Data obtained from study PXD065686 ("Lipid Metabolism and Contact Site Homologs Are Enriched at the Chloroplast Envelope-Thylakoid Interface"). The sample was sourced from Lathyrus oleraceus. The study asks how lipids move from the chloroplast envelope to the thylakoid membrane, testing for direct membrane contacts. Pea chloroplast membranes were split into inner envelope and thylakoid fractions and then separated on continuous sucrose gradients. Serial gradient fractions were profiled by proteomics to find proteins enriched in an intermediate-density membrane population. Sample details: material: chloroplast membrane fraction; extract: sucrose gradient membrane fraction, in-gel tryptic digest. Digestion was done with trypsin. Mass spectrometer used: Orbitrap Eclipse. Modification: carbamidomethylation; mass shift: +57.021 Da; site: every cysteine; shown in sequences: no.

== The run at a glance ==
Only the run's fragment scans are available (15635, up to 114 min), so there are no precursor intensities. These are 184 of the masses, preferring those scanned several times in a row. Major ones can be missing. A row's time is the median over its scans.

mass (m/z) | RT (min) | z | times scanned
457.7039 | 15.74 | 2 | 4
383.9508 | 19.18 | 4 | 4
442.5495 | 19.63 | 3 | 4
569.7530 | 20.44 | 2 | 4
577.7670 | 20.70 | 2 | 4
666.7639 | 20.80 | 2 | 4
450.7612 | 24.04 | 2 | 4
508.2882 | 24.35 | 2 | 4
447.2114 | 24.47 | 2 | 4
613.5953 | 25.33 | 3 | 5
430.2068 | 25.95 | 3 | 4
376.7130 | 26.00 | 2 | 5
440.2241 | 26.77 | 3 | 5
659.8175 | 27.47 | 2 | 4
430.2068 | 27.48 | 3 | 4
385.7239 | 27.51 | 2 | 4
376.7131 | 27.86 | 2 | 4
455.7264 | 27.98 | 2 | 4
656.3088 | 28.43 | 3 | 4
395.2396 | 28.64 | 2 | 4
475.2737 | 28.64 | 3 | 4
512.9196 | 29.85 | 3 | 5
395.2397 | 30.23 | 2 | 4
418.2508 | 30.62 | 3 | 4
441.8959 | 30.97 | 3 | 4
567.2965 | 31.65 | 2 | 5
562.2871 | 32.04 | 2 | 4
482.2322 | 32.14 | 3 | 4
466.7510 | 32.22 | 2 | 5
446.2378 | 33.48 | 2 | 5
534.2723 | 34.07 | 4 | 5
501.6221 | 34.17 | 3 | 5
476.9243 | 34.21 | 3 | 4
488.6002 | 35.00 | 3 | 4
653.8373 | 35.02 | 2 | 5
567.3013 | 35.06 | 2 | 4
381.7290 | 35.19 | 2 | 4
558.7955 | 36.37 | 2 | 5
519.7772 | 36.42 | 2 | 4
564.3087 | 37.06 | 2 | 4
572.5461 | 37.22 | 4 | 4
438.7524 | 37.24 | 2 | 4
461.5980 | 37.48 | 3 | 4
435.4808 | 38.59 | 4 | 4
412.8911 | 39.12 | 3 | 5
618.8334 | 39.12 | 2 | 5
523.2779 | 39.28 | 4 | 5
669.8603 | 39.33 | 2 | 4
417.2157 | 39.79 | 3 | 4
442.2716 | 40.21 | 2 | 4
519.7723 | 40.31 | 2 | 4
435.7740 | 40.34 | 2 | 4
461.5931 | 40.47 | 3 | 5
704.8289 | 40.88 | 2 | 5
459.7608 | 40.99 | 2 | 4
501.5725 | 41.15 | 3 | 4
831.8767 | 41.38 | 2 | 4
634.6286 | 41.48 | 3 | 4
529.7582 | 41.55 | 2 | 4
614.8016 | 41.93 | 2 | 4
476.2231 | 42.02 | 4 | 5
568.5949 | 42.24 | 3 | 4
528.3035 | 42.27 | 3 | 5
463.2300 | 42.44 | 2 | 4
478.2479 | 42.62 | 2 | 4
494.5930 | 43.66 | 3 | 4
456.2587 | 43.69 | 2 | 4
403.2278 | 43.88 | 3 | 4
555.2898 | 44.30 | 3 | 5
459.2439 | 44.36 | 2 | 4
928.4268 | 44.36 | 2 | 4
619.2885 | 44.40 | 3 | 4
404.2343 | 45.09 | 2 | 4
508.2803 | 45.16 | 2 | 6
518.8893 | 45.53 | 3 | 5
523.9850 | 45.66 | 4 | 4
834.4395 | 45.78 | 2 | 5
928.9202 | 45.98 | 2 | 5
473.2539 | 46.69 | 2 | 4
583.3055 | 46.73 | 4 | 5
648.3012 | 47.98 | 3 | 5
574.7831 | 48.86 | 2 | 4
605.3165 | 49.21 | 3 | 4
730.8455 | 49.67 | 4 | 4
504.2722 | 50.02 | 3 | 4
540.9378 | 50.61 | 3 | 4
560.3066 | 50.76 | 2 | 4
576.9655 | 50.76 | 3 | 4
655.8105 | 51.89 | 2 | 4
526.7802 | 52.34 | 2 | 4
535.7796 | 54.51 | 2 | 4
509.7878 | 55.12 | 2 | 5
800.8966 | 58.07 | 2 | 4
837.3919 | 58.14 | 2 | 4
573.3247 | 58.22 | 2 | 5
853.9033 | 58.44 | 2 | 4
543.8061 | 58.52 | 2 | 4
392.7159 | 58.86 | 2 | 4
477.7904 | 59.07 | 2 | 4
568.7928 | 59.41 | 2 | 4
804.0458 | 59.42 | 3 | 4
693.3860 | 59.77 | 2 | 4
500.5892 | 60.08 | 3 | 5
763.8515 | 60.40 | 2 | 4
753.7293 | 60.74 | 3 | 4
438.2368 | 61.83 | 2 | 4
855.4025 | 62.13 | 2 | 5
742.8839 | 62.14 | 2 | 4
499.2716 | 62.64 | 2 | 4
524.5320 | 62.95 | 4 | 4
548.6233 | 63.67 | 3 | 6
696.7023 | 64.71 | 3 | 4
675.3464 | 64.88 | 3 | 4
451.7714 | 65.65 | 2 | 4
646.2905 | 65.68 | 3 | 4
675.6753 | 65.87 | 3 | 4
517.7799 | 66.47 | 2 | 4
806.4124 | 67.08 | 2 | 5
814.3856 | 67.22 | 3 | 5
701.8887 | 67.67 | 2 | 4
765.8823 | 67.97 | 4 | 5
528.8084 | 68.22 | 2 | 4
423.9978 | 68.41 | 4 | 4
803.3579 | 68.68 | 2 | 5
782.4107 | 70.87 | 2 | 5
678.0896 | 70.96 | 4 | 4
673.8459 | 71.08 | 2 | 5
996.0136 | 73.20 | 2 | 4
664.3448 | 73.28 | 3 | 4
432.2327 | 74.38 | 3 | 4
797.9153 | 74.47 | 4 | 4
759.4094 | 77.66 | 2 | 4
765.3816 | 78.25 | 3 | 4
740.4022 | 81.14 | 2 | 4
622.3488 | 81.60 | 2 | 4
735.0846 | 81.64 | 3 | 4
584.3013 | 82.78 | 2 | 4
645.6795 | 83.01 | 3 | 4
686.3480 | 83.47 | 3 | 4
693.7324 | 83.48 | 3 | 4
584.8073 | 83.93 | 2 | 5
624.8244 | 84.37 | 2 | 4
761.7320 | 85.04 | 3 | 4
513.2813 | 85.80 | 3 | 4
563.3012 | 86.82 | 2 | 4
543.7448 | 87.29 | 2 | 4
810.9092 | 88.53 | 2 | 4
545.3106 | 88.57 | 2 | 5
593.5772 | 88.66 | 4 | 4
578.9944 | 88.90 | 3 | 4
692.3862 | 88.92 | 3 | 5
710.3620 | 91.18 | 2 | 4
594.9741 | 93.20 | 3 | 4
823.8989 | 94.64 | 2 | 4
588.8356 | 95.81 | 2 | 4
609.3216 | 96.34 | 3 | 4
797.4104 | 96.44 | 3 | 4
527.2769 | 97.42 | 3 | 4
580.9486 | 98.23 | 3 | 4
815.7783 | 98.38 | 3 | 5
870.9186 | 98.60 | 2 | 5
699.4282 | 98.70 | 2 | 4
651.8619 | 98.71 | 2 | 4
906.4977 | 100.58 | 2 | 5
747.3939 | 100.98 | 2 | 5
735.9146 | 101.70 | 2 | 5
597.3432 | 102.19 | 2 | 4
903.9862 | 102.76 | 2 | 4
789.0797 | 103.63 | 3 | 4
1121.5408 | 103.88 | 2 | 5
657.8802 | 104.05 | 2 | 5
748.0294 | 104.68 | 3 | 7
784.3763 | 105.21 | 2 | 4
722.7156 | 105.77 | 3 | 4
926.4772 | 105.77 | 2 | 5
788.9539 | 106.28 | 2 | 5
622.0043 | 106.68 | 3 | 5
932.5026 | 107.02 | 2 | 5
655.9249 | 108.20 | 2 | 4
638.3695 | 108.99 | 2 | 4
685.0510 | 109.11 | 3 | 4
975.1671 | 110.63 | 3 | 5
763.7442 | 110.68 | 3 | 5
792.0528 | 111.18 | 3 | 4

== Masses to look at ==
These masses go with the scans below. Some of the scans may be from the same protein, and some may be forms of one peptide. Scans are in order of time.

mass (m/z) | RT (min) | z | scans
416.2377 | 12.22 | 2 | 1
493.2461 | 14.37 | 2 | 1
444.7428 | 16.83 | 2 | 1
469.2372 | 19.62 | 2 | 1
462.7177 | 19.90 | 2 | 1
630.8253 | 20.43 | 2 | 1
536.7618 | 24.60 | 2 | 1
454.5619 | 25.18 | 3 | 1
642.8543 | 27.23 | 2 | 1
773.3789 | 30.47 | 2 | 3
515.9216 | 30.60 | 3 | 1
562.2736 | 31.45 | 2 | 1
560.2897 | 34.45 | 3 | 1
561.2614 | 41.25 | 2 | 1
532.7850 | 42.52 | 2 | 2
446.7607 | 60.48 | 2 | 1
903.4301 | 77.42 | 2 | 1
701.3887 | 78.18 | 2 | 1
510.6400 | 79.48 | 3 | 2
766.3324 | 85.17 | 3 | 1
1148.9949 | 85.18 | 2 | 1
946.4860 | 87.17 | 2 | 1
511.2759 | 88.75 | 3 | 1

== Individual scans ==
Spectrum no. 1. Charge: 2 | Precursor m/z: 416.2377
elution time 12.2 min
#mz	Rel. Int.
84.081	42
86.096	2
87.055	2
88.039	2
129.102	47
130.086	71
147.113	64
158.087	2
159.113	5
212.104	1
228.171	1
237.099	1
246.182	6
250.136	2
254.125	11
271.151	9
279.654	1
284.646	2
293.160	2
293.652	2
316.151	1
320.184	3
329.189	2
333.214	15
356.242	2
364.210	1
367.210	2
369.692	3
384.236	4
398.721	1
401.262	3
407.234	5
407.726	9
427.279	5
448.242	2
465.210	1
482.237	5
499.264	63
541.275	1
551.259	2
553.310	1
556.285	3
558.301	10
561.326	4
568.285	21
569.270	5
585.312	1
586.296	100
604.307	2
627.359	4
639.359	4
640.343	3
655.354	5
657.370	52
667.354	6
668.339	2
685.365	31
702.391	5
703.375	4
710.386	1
Peptide: NRIDSVK (confidence 0.99)
Assigned peaks:
84.081 → imm. K-NH3
86.096 → imm. L/I
87.055 → a1+
88.039 → imm. D
129.102 → y1-H2O+
130.086 → y1-NH3+
147.113 → y1+
228.171 → y2-H2O+
246.182 → y2+
250.136 → b4++
254.125 → b2-NH3+
271.151 → b2+
284.646 → b5-H2O++
293.652 → b5++
316.151 → int(IDS)
333.214 → y3+
356.242 → a3+
367.210 → b3-NH3+
384.236 → b3+
407.234 → precursor-H2O++
407.726 → precursor-NH3++
448.242 → y4+
482.237 → b4-NH3+
499.264 → b4+
558.301 → a5+
561.326 → y5+
568.285 → b5-H2O+
569.270 → b5-NH3+
586.296 → b5+
657.370 → a6+
667.354 → b6-H2O+
668.339 → b6-NH3+
685.365 → b6+

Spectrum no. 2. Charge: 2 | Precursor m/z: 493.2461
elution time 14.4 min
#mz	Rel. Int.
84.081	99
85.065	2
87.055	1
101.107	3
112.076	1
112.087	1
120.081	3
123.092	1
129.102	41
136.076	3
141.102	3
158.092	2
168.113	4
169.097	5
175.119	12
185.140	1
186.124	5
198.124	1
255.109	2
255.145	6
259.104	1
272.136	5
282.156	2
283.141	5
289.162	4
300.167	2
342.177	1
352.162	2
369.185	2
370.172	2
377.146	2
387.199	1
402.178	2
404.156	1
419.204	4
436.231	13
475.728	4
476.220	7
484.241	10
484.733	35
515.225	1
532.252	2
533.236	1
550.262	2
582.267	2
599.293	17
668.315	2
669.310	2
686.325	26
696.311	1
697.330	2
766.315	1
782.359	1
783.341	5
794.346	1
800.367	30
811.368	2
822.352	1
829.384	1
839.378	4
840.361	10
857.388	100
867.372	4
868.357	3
Peptide: KGNSYFNR (confidence 0.99)
Assigned peaks:
84.081 → imm. K-NH3
87.055 → imm. N
101.107 → a1+
112.087 → imm. R-NH3
120.081 → imm. F
136.076 → imm. Y
158.092 → y1-NH3+
168.113 → b2-H2O+
169.097 → b2-NH3+
175.119 → y1+
186.124 → b2+
259.104 → int(GNS)
272.136 → y2-NH3+
282.156 → b3-H2O+
283.141 → b3-NH3+
289.162 → y2+
300.167 → b3+
369.185 → b4-H2O+
370.172 → b4-NH3+
387.199 → b4+
419.204 → y3-NH3+
436.231 → y3+
484.241 → precursor-H2O++
484.733 → precursor-NH3++
532.252 → b5-H2O+
533.236 → b5-NH3+
550.262 → b5+
582.267 → y4-NH3+
599.293 → y4+
668.315 → y5-H2O+
686.325 → y5+
697.330 → b6+
782.359 → y6-H2O+
783.341 → y6-NH3+
794.346 → b7-NH3+
800.367 → y6+
811.368 → b7+
839.378 → y7-H2O+
840.361 → y7-NH3+
857.388 → y7+

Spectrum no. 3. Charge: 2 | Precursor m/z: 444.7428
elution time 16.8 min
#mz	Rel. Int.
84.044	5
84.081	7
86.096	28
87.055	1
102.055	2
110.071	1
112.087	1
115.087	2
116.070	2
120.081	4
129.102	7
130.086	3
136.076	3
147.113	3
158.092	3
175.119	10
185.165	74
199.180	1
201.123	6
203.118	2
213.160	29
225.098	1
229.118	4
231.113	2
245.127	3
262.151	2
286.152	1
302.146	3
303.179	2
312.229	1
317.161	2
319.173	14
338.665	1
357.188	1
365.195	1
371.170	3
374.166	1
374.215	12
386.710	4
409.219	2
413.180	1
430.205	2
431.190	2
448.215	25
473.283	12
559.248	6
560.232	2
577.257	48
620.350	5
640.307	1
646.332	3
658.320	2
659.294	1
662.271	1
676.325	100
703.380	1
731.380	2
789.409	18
Peptide: VLVEEGSR (confidence 0.99)
Assigned peaks:
84.044 → imm. E-H2O
86.096 → imm. L/I
102.055 → imm. E
112.087 → imm. R-NH3
158.092 → y1-NH3+
175.119 → y1+
185.165 → a2+
201.123 → int(VE-CO)
213.160 → b2+
229.118 → int(VE)
245.127 → y2-NH3+
262.151 → y2+
302.146 → y3-NH3+
312.229 → b3+
319.173 → y3+
338.665 → y6++
430.205 → y4-H2O+
431.190 → y4-NH3+
448.215 → y4+
559.248 → y5-H2O+
560.232 → y5-NH3+
577.257 → y5+
658.320 → y6-H2O+
659.294 → y6-NH3+
676.325 → y6+
789.409 → y7+

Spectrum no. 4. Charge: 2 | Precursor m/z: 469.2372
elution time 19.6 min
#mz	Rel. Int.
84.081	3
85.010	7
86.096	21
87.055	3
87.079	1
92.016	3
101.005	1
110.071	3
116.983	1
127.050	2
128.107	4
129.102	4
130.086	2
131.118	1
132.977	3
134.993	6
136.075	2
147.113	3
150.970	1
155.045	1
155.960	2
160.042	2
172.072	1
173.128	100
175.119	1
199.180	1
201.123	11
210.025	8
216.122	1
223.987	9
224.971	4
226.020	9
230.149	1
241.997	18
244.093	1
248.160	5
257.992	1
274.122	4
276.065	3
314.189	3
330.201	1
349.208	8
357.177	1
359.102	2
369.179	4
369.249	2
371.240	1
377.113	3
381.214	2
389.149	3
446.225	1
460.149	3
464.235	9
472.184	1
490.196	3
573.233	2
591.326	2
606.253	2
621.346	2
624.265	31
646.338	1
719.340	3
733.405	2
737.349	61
Peptide: SIICDTTK (confidence 0.99)
Assigned peaks:
84.081 → imm. K-NH3
86.096 → imm. L/I
129.102 → y1-H2O+
130.086 → y1-NH3+
147.113 → y1+
173.128 → a2+
201.123 → b2+
230.149 → y2-H2O+
248.160 → y2+
274.122 → int(IC)
276.065 → int(CD)
349.208 → y3+
359.102 → int(CDT-H2O)
369.179 → y6++
377.113 → int(CDT)
389.149 → int(ICD)
446.225 → y4-H2O+
464.235 → y4+
490.196 → int(ICDT)
606.253 → y5-H2O+
624.265 → y5+
719.340 → y6-H2O+
737.349 → y6+

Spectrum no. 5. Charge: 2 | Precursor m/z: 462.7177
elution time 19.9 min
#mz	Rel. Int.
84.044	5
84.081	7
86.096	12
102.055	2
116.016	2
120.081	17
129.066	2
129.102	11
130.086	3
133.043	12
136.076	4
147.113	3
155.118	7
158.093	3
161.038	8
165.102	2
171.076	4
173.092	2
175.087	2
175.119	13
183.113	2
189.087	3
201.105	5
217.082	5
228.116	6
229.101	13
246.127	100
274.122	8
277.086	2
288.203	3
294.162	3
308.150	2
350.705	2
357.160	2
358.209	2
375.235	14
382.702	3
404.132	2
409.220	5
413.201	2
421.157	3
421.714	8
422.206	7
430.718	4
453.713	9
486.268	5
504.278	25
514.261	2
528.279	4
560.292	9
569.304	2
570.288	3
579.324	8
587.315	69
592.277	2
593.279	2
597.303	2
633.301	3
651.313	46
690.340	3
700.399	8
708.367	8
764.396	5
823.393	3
Peptide: CIM(+15.99)ESLR (confidence 0.99)
Assigned peaks:
84.044 → imm. E-H2O
86.096 → imm. L/I
102.055 → imm. E
133.043 → a1+
158.093 → y1-NH3+
175.119 → y1+
189.087 → int(ES-CO)
217.082 → int(ES)
246.127 → a2+
274.122 → b2+
277.086 → int(M(+15.99)E)
288.203 → y2+
350.705 → y6-CH4SO++
357.160 → b3-CH4SO+
358.209 → y3-NH3+
375.235 → y3+
382.702 → y6++
421.157 → b3+
430.718 → precursor-CH4SO++
453.713 → precursor-H2O++
486.268 → y4-H2O+
504.278 → y4+
587.315 → y5-CH4SO+
633.301 → y5-H2O+
651.313 → y5+
700.399 → y6-CH4SO+
764.396 → y6+

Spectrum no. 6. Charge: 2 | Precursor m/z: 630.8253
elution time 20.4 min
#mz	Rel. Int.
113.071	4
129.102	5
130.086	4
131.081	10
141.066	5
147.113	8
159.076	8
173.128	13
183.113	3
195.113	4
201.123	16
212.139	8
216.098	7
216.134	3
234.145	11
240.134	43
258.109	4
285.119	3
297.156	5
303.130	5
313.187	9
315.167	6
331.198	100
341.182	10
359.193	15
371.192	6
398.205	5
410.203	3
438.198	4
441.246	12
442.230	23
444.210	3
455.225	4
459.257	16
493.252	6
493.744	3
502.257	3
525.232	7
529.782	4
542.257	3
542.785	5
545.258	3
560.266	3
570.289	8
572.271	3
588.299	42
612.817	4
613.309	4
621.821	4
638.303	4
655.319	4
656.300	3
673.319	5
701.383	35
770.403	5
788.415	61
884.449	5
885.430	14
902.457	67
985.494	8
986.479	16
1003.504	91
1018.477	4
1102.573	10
Peptide: GTVTNSIEQPSK (confidence 0.99)
Assigned peaks:
129.102 → y1-H2O+
130.086 → y1-NH3+
131.081 → a2+
141.066 → b2-H2O+
147.113 → y1+
159.076 → b2+
173.128 → int(TV-CO)
183.113 → int(TV-H2O)
201.123 → int(TV)
216.098 → int(TN)
216.134 → y2-H2O+
234.145 → y2+
240.134 → b3-H2O+
258.109 → int(EQ)
285.119 → int(TNS-H2O)
297.156 → int(VTN-H2O)
303.130 → int(TNS)
313.187 → y3-H2O+
315.167 → int(VTN)
331.198 → y3+
341.182 → b4-H2O+
359.193 → b4+
371.192 → int(IEQ)
441.246 → y4-H2O+
442.230 → y4-NH3+
444.210 → int(NSIE)
455.225 → b5-H2O+
459.257 → y4+
493.252 → y9-H2O++
493.744 → y9-NH3++
502.257 → y9++
542.257 → b6-H2O+
542.785 → y10-H2O++
560.266 → b6+
570.289 → y5-H2O+
588.299 → y5+
621.821 → precursor-H2O++
701.383 → y6+
770.403 → y7-H2O+
788.415 → y7+
884.449 → y8-H2O+
885.430 → y8-NH3+
902.457 → y8+
985.494 → y9-H2O+
986.479 → y9-NH3+
1003.504 → y9+
1102.573 → y10+

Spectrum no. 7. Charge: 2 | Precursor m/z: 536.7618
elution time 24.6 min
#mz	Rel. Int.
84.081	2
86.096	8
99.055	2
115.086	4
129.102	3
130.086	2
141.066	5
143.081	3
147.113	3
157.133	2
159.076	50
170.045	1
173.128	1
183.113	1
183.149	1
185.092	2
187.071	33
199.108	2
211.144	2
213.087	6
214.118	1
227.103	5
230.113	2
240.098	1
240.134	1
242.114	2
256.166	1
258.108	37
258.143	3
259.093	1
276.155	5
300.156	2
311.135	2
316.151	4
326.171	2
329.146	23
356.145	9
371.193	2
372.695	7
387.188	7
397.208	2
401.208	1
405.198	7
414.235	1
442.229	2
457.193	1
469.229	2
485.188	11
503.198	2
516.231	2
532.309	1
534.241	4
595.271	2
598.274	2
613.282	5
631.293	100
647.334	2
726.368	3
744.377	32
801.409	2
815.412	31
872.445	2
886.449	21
Peptide: DAAALPEEEK (confidence 0.99)
Assigned peaks:
84.081 → imm. K-NH3
86.096 → imm. L/I
115.086 → int(AA-CO)
129.102 → y1-H2O+
130.086 → y1-NH3+
143.081 → int(AA)
147.113 → y1+
159.076 → a2+
183.149 → int(LP-CO)
187.071 → b2+
199.108 → int(PE-CO)
211.144 → int(LP)
214.118 → int(AAA)
227.103 → int(PE)
230.113 → a3+
240.098 → b3-H2O+
256.166 → int(AAL)
258.108 → b3+
258.143 → y2-H2O+
259.093 → int(EE)
276.155 → y2+
311.135 → b4-H2O+
316.151 → y5++
329.146 → b4+
356.145 → int(PEE)
372.695 → y6++
387.188 → y3-H2O+
405.198 → y3+
414.235 → a5+
442.229 → b5+
469.229 → int(LPEE)
485.188 → int(PEEE)
516.231 → y4-H2O+
534.241 → y4+
613.282 → y5-H2O+
631.293 → y5+
726.368 → y6-H2O+
744.377 → y6+
815.412 → y7+
886.449 → y8+

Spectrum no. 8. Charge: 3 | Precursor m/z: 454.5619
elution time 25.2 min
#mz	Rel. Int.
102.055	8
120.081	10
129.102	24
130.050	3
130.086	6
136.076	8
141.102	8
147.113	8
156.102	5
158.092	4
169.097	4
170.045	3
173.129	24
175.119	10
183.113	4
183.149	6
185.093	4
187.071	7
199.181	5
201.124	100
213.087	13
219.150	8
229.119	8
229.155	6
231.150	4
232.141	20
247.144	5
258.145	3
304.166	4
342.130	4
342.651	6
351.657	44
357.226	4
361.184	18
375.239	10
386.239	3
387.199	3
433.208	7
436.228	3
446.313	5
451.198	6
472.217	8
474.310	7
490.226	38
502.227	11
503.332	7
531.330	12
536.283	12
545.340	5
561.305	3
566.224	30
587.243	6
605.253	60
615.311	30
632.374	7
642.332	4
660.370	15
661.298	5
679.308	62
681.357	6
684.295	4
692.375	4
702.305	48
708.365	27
Peptide: KVFVGEPDEEGR (confidence 0.99)
Assigned peaks:
102.055 → imm. E
120.081 → imm. F
158.092 → y1-NH3+
175.119 → y1+
232.141 → y2+
304.166 → int(FVG)
342.130 → int(EPD)
342.651 → y6-H2O++
351.657 → y6++
357.226 → b3-H2O+
361.184 → y3+
375.239 → b3+
433.208 → int(FVGE)
446.313 → a4+
472.217 → y4-H2O+
474.310 → b4+
490.226 → y4+
503.332 → a5+
531.330 → b5+
587.243 → y5-H2O+
605.253 → y5+
632.374 → a6+
660.370 → b6+
684.295 → y6-H2O+
702.305 → y6+

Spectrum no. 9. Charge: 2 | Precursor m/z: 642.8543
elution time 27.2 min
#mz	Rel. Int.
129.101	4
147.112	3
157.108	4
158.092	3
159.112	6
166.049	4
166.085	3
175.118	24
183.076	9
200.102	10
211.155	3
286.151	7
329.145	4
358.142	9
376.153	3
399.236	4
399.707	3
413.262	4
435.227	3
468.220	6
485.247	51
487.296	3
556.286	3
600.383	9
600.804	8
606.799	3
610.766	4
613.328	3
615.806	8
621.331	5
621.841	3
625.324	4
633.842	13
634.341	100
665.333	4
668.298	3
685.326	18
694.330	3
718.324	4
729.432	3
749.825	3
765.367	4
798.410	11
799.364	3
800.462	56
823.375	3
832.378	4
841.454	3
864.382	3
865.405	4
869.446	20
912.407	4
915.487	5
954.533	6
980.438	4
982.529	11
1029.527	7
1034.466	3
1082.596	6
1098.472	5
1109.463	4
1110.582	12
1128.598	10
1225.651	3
Peptide: RVNDAEIALQR (confidence 0.99)
Assigned peaks:
157.108 → y1-H2O+
158.092 → y1-NH3+
175.118 → y1+
286.151 → y2-NH3+
399.236 → y3-NH3+
399.707 → b7++
435.227 → b8++
468.220 → b4-NH3+
485.247 → b4+
487.296 → y4+
556.286 → b5+
600.383 → y5+
633.842 → precursor-H2O++
634.341 → precursor-NH3++
668.298 → b6-NH3+
685.326 → b6+
729.432 → y6+
798.410 → b7+
800.462 → y7+
841.454 → a8+
869.446 → b8+
915.487 → y8+
954.533 → a9+
982.529 → b9+
1029.527 → y9+
1082.596 → a10+
1110.582 → b10+
1128.598 → y10+
Further peaks fit a co-eluting peptide: AQEVM(+15.99)LEEDAEDM(+15.99)QKK [z=3] - y1+ 147.112, b2+ 200.102, b3+ 329.145, y5+ 665.333, y7+ 865.405, y8+ 980.438

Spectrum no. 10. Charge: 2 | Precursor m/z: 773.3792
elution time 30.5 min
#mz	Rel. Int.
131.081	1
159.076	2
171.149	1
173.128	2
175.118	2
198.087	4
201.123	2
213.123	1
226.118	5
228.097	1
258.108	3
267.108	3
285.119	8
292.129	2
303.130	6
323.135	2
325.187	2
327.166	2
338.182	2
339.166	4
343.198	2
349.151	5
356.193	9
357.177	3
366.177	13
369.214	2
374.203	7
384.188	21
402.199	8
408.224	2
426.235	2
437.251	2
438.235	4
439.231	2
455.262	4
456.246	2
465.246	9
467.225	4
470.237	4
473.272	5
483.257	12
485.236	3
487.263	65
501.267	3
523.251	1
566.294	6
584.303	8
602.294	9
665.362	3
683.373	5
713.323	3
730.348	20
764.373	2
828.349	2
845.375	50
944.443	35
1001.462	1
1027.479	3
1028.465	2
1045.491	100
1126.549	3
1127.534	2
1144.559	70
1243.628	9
Peptide: GTGSVVTVDQDPNTR (confidence 0.99)
Assigned peaks:
131.081 → a2+
159.076 → b2+
173.128 → int(VT-CO)
175.118 → y1+
198.087 → b3-H2O+
201.123 → int(VT)
285.119 → b4-H2O+
303.130 → b4+
343.198 → int(GSVV)
374.203 → a5+
384.188 → b5-H2O+
402.199 → b5+
470.237 → y4-NH3+
473.272 → a6+
483.257 → b6-H2O+
487.263 → y4+
501.267 → b6+
523.251 → y9++
584.303 → b7-H2O+
602.294 → y5+
683.373 → b8-H2O+
713.323 → y6-NH3+
730.348 → y6+
764.373 → precursor-H2O++
828.349 → y7-NH3+
845.375 → y7+
944.443 → y8+
1027.479 → y9-H2O+
1028.465 → y9-NH3+
1045.491 → y9+
1126.549 → y10-H2O+
1127.534 → y10-NH3+
1144.559 → y10+
1243.628 → y11+

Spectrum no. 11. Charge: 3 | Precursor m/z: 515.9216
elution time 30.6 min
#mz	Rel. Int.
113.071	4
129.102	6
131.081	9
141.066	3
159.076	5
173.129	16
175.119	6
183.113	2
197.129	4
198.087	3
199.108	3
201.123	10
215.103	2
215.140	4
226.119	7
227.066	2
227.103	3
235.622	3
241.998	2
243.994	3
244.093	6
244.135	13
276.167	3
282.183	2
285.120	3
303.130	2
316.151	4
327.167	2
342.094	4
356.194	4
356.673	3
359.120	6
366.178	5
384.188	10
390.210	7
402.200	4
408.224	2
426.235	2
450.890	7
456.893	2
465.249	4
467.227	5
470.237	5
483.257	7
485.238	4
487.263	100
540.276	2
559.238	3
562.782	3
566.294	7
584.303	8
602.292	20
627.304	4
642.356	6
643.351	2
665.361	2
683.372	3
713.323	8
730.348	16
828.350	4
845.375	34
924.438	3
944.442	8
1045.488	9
The same neutral mass as scan 10, in a different charge state and at about the same time. Shared peaks include that scan's b5+, y1+, y4+, y5+, y6+, y7+, y8+ and y9+.
Peptide: GTGSVVTVDQDPNTR (confidence 0.99)
Assigned peaks:
131.081 → a2+
141.066 → b2-H2O+
159.076 → b2+
173.129 → int(VT-CO)
175.119 → y1+
183.113 → int(VT-H2O)
198.087 → b3-H2O+
201.123 → int(VT)
215.103 → int(VD)
235.622 → y4-NH3++
244.093 → int(DQ)
244.135 → y4++
276.167 → y2+
285.120 → b4-H2O+
303.130 → b4+
316.151 → int(TVD)
356.673 → y6-H2O++
359.120 → int(DQD)
384.188 → b5-H2O+
390.210 → y3+
402.200 → b5+
470.237 → y4-NH3+
483.257 → b6-H2O+
487.263 → y4+
584.303 → b7-H2O+
602.292 → y5+
683.372 → b8-H2O+
713.323 → y6-NH3+
730.348 → y6+
828.350 → y7-NH3+
845.375 → y7+
944.442 → y8+
1045.488 → y9+

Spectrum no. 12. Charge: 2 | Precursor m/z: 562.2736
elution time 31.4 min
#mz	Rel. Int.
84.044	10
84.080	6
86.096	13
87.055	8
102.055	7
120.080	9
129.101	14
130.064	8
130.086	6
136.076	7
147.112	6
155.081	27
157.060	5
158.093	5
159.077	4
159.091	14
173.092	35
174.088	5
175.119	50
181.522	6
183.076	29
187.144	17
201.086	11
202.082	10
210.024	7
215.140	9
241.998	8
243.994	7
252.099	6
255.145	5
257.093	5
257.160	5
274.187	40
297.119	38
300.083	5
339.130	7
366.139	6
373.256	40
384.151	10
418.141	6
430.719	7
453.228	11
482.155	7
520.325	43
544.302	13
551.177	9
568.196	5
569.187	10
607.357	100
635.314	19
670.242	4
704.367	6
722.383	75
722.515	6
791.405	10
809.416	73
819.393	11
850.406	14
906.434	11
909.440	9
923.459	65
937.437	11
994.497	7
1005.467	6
Peptide: EANSDSFVVR (confidence 0.99)
Assigned peaks:
84.044 → imm. E-H2O
87.055 → imm. N
102.055 → a1+
120.080 → imm. F
158.093 → y1-NH3+
173.092 → a2+
174.088 → int(NS-CO)
175.119 → y1+
183.076 → b2-H2O+
201.086 → b2+
202.082 → int(NS)
257.160 → y2-NH3+
274.187 → y2+
297.119 → b3-H2O+
373.256 → y3+
384.151 → b4-H2O+
453.228 → y8-H2O++
520.325 → y4+
607.357 → y5+
704.367 → y6-H2O+
722.383 → y6+
791.405 → y7-H2O+
809.416 → y7+
906.434 → y8-NH3+
923.459 → y8+
994.497 → y9+

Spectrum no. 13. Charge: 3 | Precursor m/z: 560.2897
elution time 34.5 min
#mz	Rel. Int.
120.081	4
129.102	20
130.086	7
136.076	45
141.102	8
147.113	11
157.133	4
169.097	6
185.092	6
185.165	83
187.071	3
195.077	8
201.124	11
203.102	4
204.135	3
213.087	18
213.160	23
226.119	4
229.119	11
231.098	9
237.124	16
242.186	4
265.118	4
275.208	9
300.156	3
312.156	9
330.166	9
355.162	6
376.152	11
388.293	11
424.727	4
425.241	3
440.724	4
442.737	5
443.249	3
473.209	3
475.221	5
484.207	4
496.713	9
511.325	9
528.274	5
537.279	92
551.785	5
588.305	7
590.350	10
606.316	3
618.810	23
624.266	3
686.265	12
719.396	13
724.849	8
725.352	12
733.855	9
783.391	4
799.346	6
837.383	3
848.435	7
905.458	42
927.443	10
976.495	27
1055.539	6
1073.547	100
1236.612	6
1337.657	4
Peptide: IVETYPAGEESDLKK (confidence 0.99)
Assigned peaks:
129.102 → y1-H2O+
130.086 → y1-NH3+
136.076 → imm. Y
141.102 → int(PA-CO)
147.113 → y1+
169.097 → int(PA)
185.165 → a2+
187.071 → int(GE)
201.124 → int(VE-CO)
203.102 → int(ET-CO)
213.087 → int(ET-H2O)
213.160 → b2+
226.119 → int(PAG)
229.119 → int(VE)
231.098 → int(ET)
237.124 → int(TY-CO)
242.186 → int(LK)
265.118 → int(TY)
275.208 → y2+
312.156 → int(VET-H2O)
330.166 → int(VET)
355.162 → int(PAGE)
388.293 → y3+
424.727 → y7++
425.241 → b4-H2O+
443.249 → b4+
484.207 → int(PAGEE)
528.274 → y10-H2O++
537.279 → y10++
588.305 → b5-H2O+
590.350 → y5+
606.316 → b5+
618.810 → y11++
719.396 → y6+
724.849 → y13-H2O++
725.352 → y13-H2O++ M+1
733.855 → y13++
783.391 → y14++
848.435 → y7+
905.458 → y8+
976.495 → y9+
1055.539 → y10-H2O+
1073.547 → y10+
1236.612 → y11+
1337.657 → y12+

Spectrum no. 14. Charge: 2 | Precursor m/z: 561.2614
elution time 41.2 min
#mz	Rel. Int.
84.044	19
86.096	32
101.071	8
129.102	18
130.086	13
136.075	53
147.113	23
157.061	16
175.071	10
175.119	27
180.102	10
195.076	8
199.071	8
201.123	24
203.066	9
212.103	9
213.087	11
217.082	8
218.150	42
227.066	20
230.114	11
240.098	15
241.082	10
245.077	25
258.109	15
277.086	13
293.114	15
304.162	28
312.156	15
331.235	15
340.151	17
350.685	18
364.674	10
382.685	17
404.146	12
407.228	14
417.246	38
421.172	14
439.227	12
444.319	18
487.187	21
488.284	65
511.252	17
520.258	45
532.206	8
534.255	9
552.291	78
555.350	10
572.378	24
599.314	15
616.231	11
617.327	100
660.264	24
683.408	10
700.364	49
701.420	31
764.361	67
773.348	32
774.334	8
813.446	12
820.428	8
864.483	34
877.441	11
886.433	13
Peptide: EDIM(+15.99)EAIER (confidence 0.99)
Assigned peaks:
84.044 → imm. E-H2O
86.096 → imm. L/I
175.119 → y1+
217.082 → a2+
227.066 → b2-H2O+
245.077 → b2+
304.162 → y2+
340.151 → b3-H2O+
350.685 → y6-CH4SO++
382.685 → y6++
407.228 → y7-CH4SO++
417.246 → y3+
439.227 → y7++
487.187 → b4-H2O+
488.284 → y4+
599.314 → y5-H2O+
616.231 → b5-H2O+
617.327 → y5+
700.364 → y6-CH4SO+
764.361 → y6+
813.446 → y7-CH4SO+
877.441 → y7+
Further peaks fit a co-eluting peptide: QEYEQLIAK [z=2] - y1+ 147.113, y2+ 218.150, b2+ 258.109, y3+ 331.235, b3+ 421.172, y4+ 444.319, y5+ 572.378, y6+ 701.420, y7+ 864.483

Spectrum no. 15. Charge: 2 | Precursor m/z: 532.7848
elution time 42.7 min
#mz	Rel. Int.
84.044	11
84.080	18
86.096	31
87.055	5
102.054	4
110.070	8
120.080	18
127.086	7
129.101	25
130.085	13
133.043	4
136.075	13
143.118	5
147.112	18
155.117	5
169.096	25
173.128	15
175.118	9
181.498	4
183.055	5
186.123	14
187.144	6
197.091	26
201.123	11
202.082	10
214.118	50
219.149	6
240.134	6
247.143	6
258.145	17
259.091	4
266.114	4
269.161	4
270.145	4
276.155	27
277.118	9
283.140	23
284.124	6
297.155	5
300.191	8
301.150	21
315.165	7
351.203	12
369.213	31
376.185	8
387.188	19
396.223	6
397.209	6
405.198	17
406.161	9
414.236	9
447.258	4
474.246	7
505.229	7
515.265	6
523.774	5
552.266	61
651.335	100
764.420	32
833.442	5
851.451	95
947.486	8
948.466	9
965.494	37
Peptide: VNSIVFEEK (confidence 0.99)
Assigned peaks:
84.044 → imm. E-H2O
84.080 → imm. K-NH3
86.096 → imm. L/I
87.055 → imm. N
102.054 → imm. E
120.080 → imm. F
129.101 → y1-H2O+
130.085 → y1-NH3+
147.112 → y1+
173.128 → int(SI-CO)
186.123 → a2+
197.091 → b2-NH3+
201.123 → int(SI)
202.082 → int(NS)
214.118 → b2+
219.149 → int(VF-CO)
247.143 → int(VF)
258.145 → y2-H2O+
259.091 → int(EE)
276.155 → y2+
277.118 → int(FE)
283.140 → b3-H2O+
284.124 → b3-NH3+
297.155 → int(NSI-H2O)
300.191 → int(SIV)
301.150 → b3+
315.165 → int(NSI)
376.185 → int(VFE)
387.188 → y3-H2O+
396.223 → b4-H2O+
397.209 → b4-NH3+
405.198 → y3+
406.161 → int(FEE)
414.236 → b4+
447.258 → int(SIVF)
474.246 → y8-H2O++
505.229 → int(VFEE)
523.774 → precursor-H2O++
552.266 → y4+
651.335 → y5+
764.420 → y6+
833.442 → y7-H2O+
851.451 → y7+
947.486 → y8-H2O+
948.466 → y8-NH3+
965.494 → y8+

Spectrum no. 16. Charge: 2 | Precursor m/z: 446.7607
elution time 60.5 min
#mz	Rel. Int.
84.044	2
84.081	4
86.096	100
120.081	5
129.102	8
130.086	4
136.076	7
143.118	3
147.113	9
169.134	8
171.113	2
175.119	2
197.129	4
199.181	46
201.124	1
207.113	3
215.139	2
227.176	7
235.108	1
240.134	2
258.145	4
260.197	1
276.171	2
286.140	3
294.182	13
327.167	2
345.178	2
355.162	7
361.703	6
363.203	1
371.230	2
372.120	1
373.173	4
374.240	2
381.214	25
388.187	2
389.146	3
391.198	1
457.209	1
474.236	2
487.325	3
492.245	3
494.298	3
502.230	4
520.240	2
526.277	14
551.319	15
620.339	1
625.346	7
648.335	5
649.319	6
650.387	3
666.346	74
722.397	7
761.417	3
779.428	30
Peptide: ILN(+0.98)GISFK (confidence 0.99)
Assigned peaks:
84.081 → imm. K-NH3
86.096 → imm. L/I
120.081 → imm. F
129.102 → y1-H2O+
130.086 → y1-NH3+
143.118 → int(GI-CO)
147.113 → y1+
171.113 → int(GI)
199.181 → a2+
201.124 → int(IS)
207.113 → int(SF-CO)
227.176 → b2+
235.108 → int(SF)
240.134 → int(GIS-H2O)
258.145 → int(GIS)
276.171 → y2-H2O+
286.140 → int(LN(+0.98)G)
294.182 → y2+
363.203 → y3-H2O+
373.173 → int(N(+0.98)GIS)
381.214 → y3+
494.298 → y4+
551.319 → y5+
648.335 → y6-H2O+
649.319 → y6-NH3+
666.346 → y6+
761.417 → y7-H2O+
779.428 → y7+

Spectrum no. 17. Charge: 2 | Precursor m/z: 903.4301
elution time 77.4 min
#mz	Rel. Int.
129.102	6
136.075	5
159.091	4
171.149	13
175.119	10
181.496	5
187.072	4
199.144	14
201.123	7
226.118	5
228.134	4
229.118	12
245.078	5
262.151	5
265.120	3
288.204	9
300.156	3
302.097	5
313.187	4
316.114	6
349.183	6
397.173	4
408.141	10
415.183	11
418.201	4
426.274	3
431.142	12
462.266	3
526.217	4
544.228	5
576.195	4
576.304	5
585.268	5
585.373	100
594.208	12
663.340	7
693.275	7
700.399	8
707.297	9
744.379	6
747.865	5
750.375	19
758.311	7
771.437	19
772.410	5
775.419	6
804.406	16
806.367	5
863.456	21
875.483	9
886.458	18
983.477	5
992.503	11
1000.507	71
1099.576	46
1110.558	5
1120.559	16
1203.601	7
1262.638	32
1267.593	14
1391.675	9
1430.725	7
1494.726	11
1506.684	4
Peptide: IDADEYVNDADPSILR (confidence 0.99)
Assigned peaks:
136.075 → imm. Y
175.119 → y1+
187.072 → int(DA)
201.123 → a2+
229.118 → b2+
245.078 → int(DE)
288.204 → y2+
300.156 → b3+
302.097 → int(DAD)
316.114 → int(ADE)
397.173 → b4-H2O+
408.141 → int(DEY)
415.183 → b4+
431.142 → int(DADE)
526.217 → b5-H2O+
544.228 → b5+
585.373 → y5+
700.399 → y6+
707.297 → b6+
771.437 → y7+
806.367 → b7+
886.458 → y8+
983.477 → y9-NH3+
1000.507 → y9+
1099.576 → y10+
1262.638 → y11+
1391.675 → y12+

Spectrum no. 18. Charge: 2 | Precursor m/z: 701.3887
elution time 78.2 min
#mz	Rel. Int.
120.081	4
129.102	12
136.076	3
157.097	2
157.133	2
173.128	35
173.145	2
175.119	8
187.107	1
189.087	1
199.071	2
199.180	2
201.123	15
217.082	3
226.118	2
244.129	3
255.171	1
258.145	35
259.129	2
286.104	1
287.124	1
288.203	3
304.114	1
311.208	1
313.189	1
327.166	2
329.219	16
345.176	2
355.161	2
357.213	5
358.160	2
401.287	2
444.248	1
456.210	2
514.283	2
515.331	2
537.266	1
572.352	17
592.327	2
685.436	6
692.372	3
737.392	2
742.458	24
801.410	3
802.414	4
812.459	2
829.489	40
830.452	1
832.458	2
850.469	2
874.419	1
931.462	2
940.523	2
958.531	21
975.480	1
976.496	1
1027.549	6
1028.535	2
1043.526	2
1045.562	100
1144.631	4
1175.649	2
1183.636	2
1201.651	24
Peptide: SLGVSESGLGNLIR (confidence 0.99)
Assigned peaks:
129.102 → int(GV-CO)
157.097 → int(GV)
173.128 → a2+
175.119 → y1+
187.107 → int(VS)
189.087 → int(SE-CO)
199.071 → int(SE-H2O)
201.123 → b2+
217.082 → int(SE)
226.118 → int(GVS-H2O)
244.129 → int(GVS)
258.145 → b3+
286.104 → int(SES-H2O)
288.203 → y2+
304.114 → int(SES)
329.219 → a4+
357.213 → b4+
401.287 → y3+
444.248 → b5+
514.283 → y10-H2O++
515.331 → y4+
572.352 → y5+
592.327 → y12-H2O++
685.436 → y6+
742.458 → y7+
812.459 → y8-NH3+
829.489 → y8+
940.523 → y9-H2O+
958.531 → y9+
1027.549 → y10-H2O+
1028.535 → y10-NH3+
1045.562 → y10+
1144.631 → y11+
1183.636 → y12-H2O+
1201.651 → y12+

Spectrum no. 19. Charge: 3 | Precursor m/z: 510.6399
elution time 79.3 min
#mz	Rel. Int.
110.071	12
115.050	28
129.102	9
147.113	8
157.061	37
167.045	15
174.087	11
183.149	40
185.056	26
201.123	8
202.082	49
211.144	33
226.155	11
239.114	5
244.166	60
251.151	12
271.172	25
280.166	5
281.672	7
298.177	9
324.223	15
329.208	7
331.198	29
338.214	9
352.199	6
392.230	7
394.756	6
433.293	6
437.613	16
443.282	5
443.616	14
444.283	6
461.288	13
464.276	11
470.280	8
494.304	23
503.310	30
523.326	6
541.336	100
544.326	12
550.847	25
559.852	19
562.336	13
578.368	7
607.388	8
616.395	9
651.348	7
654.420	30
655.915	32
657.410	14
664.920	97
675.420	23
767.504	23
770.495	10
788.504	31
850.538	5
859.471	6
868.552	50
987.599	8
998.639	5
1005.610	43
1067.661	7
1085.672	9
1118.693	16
Peptide: SNPIIHTLLPLSPK (confidence 0.99)
Assigned peaks:
110.071 → imm. H
129.102 → y1-H2O+
147.113 → y1+
174.087 → a2+
183.149 → int(PI-CO)
185.056 → b2-NH3+
201.123 → int(LS)
202.082 → b2+
211.144 → int(PI)
226.155 → y2-H2O+
239.114 → int(HT)
244.166 → y2+
251.151 → int(IH)
271.172 → y5++
280.166 → int(PLS-H2O)
298.177 → int(PLS)
331.198 → y3+
352.199 → int(IHT)
443.616 → y12+++
444.283 → y4+
461.288 → int(PIIH)
494.304 → y9-H2O++
503.310 → y9++
523.326 → y5-H2O+
541.336 → y5+
550.847 → y10-H2O++
559.852 → y10++
562.336 → int(PIIHT)
607.388 → y11-H2O++
616.395 → y11++
654.420 → y6+
655.915 → y12-H2O++
664.920 → y12++
675.420 → int(PIIHTL)
767.504 → y7+
850.538 → y8-H2O+
859.471 → b8-NH3+
868.552 → y8+
987.599 → y9-H2O+
1005.610 → y9+
1118.693 → y10+

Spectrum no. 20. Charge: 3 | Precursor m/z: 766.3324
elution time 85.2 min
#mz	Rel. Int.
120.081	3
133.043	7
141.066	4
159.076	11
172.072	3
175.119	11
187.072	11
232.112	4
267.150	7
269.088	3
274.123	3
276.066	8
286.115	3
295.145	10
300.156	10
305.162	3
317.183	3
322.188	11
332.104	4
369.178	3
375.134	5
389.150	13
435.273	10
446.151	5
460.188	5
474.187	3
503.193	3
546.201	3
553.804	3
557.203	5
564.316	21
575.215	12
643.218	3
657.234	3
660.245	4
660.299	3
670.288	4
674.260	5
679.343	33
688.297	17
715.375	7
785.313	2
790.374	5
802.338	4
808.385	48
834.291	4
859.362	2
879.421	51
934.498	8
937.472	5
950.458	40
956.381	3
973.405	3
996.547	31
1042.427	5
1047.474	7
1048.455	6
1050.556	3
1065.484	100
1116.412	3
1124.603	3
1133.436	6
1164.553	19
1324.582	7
Peptide: GEICDINGNCVDAAEDELFR (confidence 0.99)
Assigned peaks:
120.081 → imm. F
133.043 → imm. C(cam)
159.076 → a2+
172.072 → int(NG)
175.119 → y1+
187.072 → b2+
274.123 → int(IC)
276.066 → int(CD)
286.115 → int(NGN)
300.156 → b3+
305.162 → y2-NH3+
322.188 → y2+
332.104 → int(GNC)
375.134 → int(CVD)
389.150 → int(ICD)
435.273 → y3+
460.188 → b4+
503.193 → int(CDIN)
557.203 → b5-H2O+
564.316 → y4+
575.215 → b5+
660.299 → a6+
670.288 → b6-H2O+
679.343 → y5+
688.297 → b6+
785.313 → b7-NH3+
790.374 → y6-H2O+
802.338 → b7+
808.385 → y6+
859.362 → b8+
879.421 → y7+
950.458 → y8+
956.381 → b9-NH3+
973.405 → b9+
1047.474 → y9-H2O+
1048.455 → y9-NH3+
1065.484 → y9+
1116.412 → b10-NH3+
1133.436 → b10+
1164.553 → y10+
1324.582 → y11+

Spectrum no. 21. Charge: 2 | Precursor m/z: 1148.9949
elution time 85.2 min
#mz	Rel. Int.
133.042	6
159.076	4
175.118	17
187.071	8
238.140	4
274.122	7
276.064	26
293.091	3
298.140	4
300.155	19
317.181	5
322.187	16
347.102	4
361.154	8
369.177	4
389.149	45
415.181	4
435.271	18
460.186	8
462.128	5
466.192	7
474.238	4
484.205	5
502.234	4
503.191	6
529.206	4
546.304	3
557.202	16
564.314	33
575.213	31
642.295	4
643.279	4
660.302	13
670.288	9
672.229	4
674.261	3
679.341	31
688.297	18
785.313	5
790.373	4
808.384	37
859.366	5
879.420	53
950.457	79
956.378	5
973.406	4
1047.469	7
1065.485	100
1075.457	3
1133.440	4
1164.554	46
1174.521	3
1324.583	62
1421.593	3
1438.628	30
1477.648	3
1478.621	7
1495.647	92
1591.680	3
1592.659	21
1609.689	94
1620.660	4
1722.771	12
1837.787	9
The same neutral mass as scan 20, at another charge and at about the same time. Shared peaks include that scan's y4+, y5+, y6+, y7+, y8+, y9+, y10+ and y11+.
Peptide: GEICDINGNCVDAAEDELFR (confidence 0.99)
Assigned peaks:
133.042 → imm. C(cam)
159.076 → a2+
175.118 → y1+
187.071 → b2+
274.122 → int(IC)
276.064 → int(CD)
300.155 → b3+
322.187 → y2+
389.149 → int(ICD)
435.271 → y3+
460.186 → b4+
502.234 → int(ICDI)
503.191 → int(CDIN)
546.304 → y4-H2O+
557.202 → b5-H2O+
564.314 → y4+
575.213 → b5+
660.302 → a6+
670.288 → b6-H2O+
679.341 → y5+
688.297 → b6+
785.313 → b7-NH3+
790.373 → y6-H2O+
808.384 → y6+
859.366 → b8+
879.420 → y7+
950.457 → y8+
956.378 → b9-NH3+
973.406 → b9+
1047.469 → y9-H2O+
1065.485 → y9+
1133.440 → b10+
1164.554 → y10+
1324.583 → y11+
1421.593 → y12-NH3+
1438.628 → y12+
1477.648 → y13-H2O+
1478.621 → y13-NH3+
1495.647 → y13+
1591.680 → y14-H2O+
1592.659 → y14-NH3+
1609.689 → y14+
1722.771 → y15+
1837.787 → y16+

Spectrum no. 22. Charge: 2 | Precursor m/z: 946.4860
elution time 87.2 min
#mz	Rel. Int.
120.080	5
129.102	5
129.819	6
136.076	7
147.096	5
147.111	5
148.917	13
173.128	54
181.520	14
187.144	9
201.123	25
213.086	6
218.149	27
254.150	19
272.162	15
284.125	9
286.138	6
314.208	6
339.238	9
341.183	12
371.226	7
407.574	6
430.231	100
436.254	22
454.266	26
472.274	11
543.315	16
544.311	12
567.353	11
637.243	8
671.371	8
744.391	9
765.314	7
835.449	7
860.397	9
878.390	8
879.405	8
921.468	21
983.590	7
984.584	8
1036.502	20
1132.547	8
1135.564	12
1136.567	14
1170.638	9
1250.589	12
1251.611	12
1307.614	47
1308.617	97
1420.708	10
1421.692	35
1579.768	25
Peptide: SIIGTIGDVDSYQLPDAK (confidence 0.99)
Assigned peaks:
129.102 → y1-H2O+
136.076 → imm. Y
147.111 → y1+
173.128 → a2+
201.123 → b2+
213.086 → int(PD)
218.149 → y2+
254.150 → int(IGT-H2O)
272.162 → int(IGT)
284.125 → int(PDA)
286.138 → int(IGD)
314.208 → b3+
371.226 → b4+
430.231 → y4+
454.266 → b5-H2O+
472.274 → b5+
543.315 → y5+
567.353 → b6-H2O+
671.371 → y6+
921.468 → y8+
1036.502 → y9+
1135.564 → y10+
1136.567 → y10+ M+1
1250.589 → y11+
1307.614 → y12+
1420.708 → y13+

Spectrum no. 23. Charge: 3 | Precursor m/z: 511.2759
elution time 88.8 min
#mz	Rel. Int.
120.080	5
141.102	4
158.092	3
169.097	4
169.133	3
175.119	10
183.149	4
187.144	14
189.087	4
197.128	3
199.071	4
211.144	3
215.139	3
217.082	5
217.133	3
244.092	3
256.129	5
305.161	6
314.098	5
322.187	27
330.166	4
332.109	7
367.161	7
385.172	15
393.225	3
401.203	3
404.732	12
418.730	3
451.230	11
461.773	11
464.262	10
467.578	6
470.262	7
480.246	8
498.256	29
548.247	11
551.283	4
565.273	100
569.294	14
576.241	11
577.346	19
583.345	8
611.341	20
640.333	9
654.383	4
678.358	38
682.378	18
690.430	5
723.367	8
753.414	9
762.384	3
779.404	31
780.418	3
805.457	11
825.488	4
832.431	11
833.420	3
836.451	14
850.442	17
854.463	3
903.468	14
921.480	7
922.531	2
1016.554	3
Peptide: LPASEIAATINEFR (confidence 0.99)
Assigned peaks:
120.080 → imm. F
141.102 → int(PA-CO)
158.092 → y1-NH3+
169.097 → int(PA)
175.119 → y1+
183.149 → a2+
187.144 → int(TI-CO)
189.087 → int(SE-CO)
197.128 → int(TI-H2O)
199.071 → int(SE-H2O)
211.144 → b2+
215.139 → int(TI)
217.082 → int(SE)
244.092 → int(NE)
256.129 → int(PAS)
305.161 → y2-NH3+
322.187 → y2+
330.166 → int(SEI)
385.172 → int(PASE)
401.203 → int(ASEI)
451.230 → y3+
470.262 → a5+
480.246 → b5-H2O+
498.256 → b5+
548.247 → y4-NH3+
565.273 → y4+
569.294 → int(PASEIA)
583.345 → a6+
611.341 → b6+
654.383 → a7+
678.358 → y5+
682.378 → b7+
753.414 → b8+
762.384 → y6-NH3+
779.404 → y6+
832.431 → y7-H2O+
833.420 → y7-NH3+
836.451 → b9-H2O+
850.442 → y7+
854.463 → b9+
903.468 → y8-H2O+
921.480 → y8+
1016.554 → y9-H2O+

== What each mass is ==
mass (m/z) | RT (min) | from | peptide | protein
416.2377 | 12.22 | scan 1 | NRIDSVK | ATPC
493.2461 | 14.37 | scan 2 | KGNSYFNR | ATPC
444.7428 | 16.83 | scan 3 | VLVEEGSR | Inactive ATP-dependent zinc metalloprotease FTSHI 3 (A0A9D5BFE7)
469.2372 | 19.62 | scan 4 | SIICDTTK | Protein TRIGALACTOSYLDIACYLGLYCEROL 3 (A0A9D4XVZ3)
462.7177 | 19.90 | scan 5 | CIM(+15.99)ESLR | Uncharacterized protein (A0A9D5A360)
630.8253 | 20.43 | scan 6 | GTVTNSIEQPSK | Transmembrane protein (A0A9D4XG29)
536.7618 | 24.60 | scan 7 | DAAALPEEEK | K(+) efflux antiporter 2 (A0A9D4XHX9)
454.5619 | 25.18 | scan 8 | KVFVGEPDEEGR | Inactive ATP-dependent zinc metalloprotease FTSHI 3 (A0A9D5BFE7)
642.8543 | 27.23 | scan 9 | RVNDAEIALQR | K(+) efflux antiporter 2 (A0A9D4XHX9)
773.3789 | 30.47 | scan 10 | GTGSVVTVDQDPNTR | Uncharacterized protein (A0A9D4W584)
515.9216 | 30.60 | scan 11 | GTGSVVTVDQDPNTR | Uncharacterized protein (A0A9D4W584)
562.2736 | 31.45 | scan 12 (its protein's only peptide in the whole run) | EANSDSFVVR | 2-C-methyl-D-erythritol 4-phosphate cytidylyltransferase, chloroplastic (A0A9D5AJK4) (rests on one peptide)
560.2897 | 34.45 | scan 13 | IVETYPAGEESDLKK | Peptidase M16C associated domain-containing protein (A0A9D4XR61)
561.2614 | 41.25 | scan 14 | EDIM(+15.99)EAIER | Inactive ATP-dependent zinc metalloprotease FTSHI 3 (A0A9D5BFE7)
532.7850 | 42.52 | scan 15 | VNSIVFEEK | K(+) efflux antiporter 2 (A0A9D4XHX9)
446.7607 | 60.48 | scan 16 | ILN(+0.98)GISFK | Protein TRIGALACTOSYLDIACYLGLYCEROL 3 (A0A9D4XVZ3)
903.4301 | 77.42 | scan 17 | IDADEYVNDADPSILR | Uncharacterized protein (A0A9D5A360)
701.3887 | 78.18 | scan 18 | SLGVSESGLGNLIR | Obg-like ATPase 1 (A0A9D5ASJ5)
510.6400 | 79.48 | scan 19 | SNPIIHTLLPLSPK | ATPC
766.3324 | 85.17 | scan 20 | GEICDINGNCVDAAEDELFR | ATPC
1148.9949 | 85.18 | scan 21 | GEICDINGNCVDAAEDELFR | ATPC
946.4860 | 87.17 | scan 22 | SIIGTIGDVDSYQLPDAK | Peptidase M16C associated domain-containing protein (A0A9D4XR61)
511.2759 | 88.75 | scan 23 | LPASEIAATINEFR | K(+) efflux antiporter 2 (A0A9D4XHX9)

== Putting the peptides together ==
- Scans 1, 2, 19, 20 and 21: 4 peptides of ATP synthase gamma chain, chloroplastic (ATPC, P28552). These scans cover residues 59-65, 173-180 and 233-266 of its 376 residues.
- Scans 3, 8 and 14: 3 peptides of Inactive ATP-dependent zinc metalloprotease FTSHI 3 (KIW84_011624, A0A9D5BFE7). These scans cover residues 198-205, 515-526 and 584-592 of its 643 residues.
- Scans 4 and 16: 2 peptides of Protein TRIGALACTOSYLDIACYLGLYCEROL 3 (KIW84_033443, A0A9D4XVZ3). These scans cover residues 101-108 and 235-242 of its 347 residues.
- Scans 5 and 17: 2 peptides of Uncharacterized protein (KIW84_062084, A0A9D5A360). These scans cover residues 39-54 and 131-137 of its 272 residues.
- Scans 7, 9, 15 and 23: 4 peptides of K(+) efflux antiporter 2 (KIW84_045189, A0A9D4XHX9). These scans cover residues 142-150, 319-329, 349-358 and 1117-1130 of its 1171 residues.
- Scans 13 and 22: 2 peptides of Peptidase M16C associated domain-containing protein (KIW84_046508, A0A9D4XR61). These scans cover residues 352-366 and 974-991 of its 1065 residues.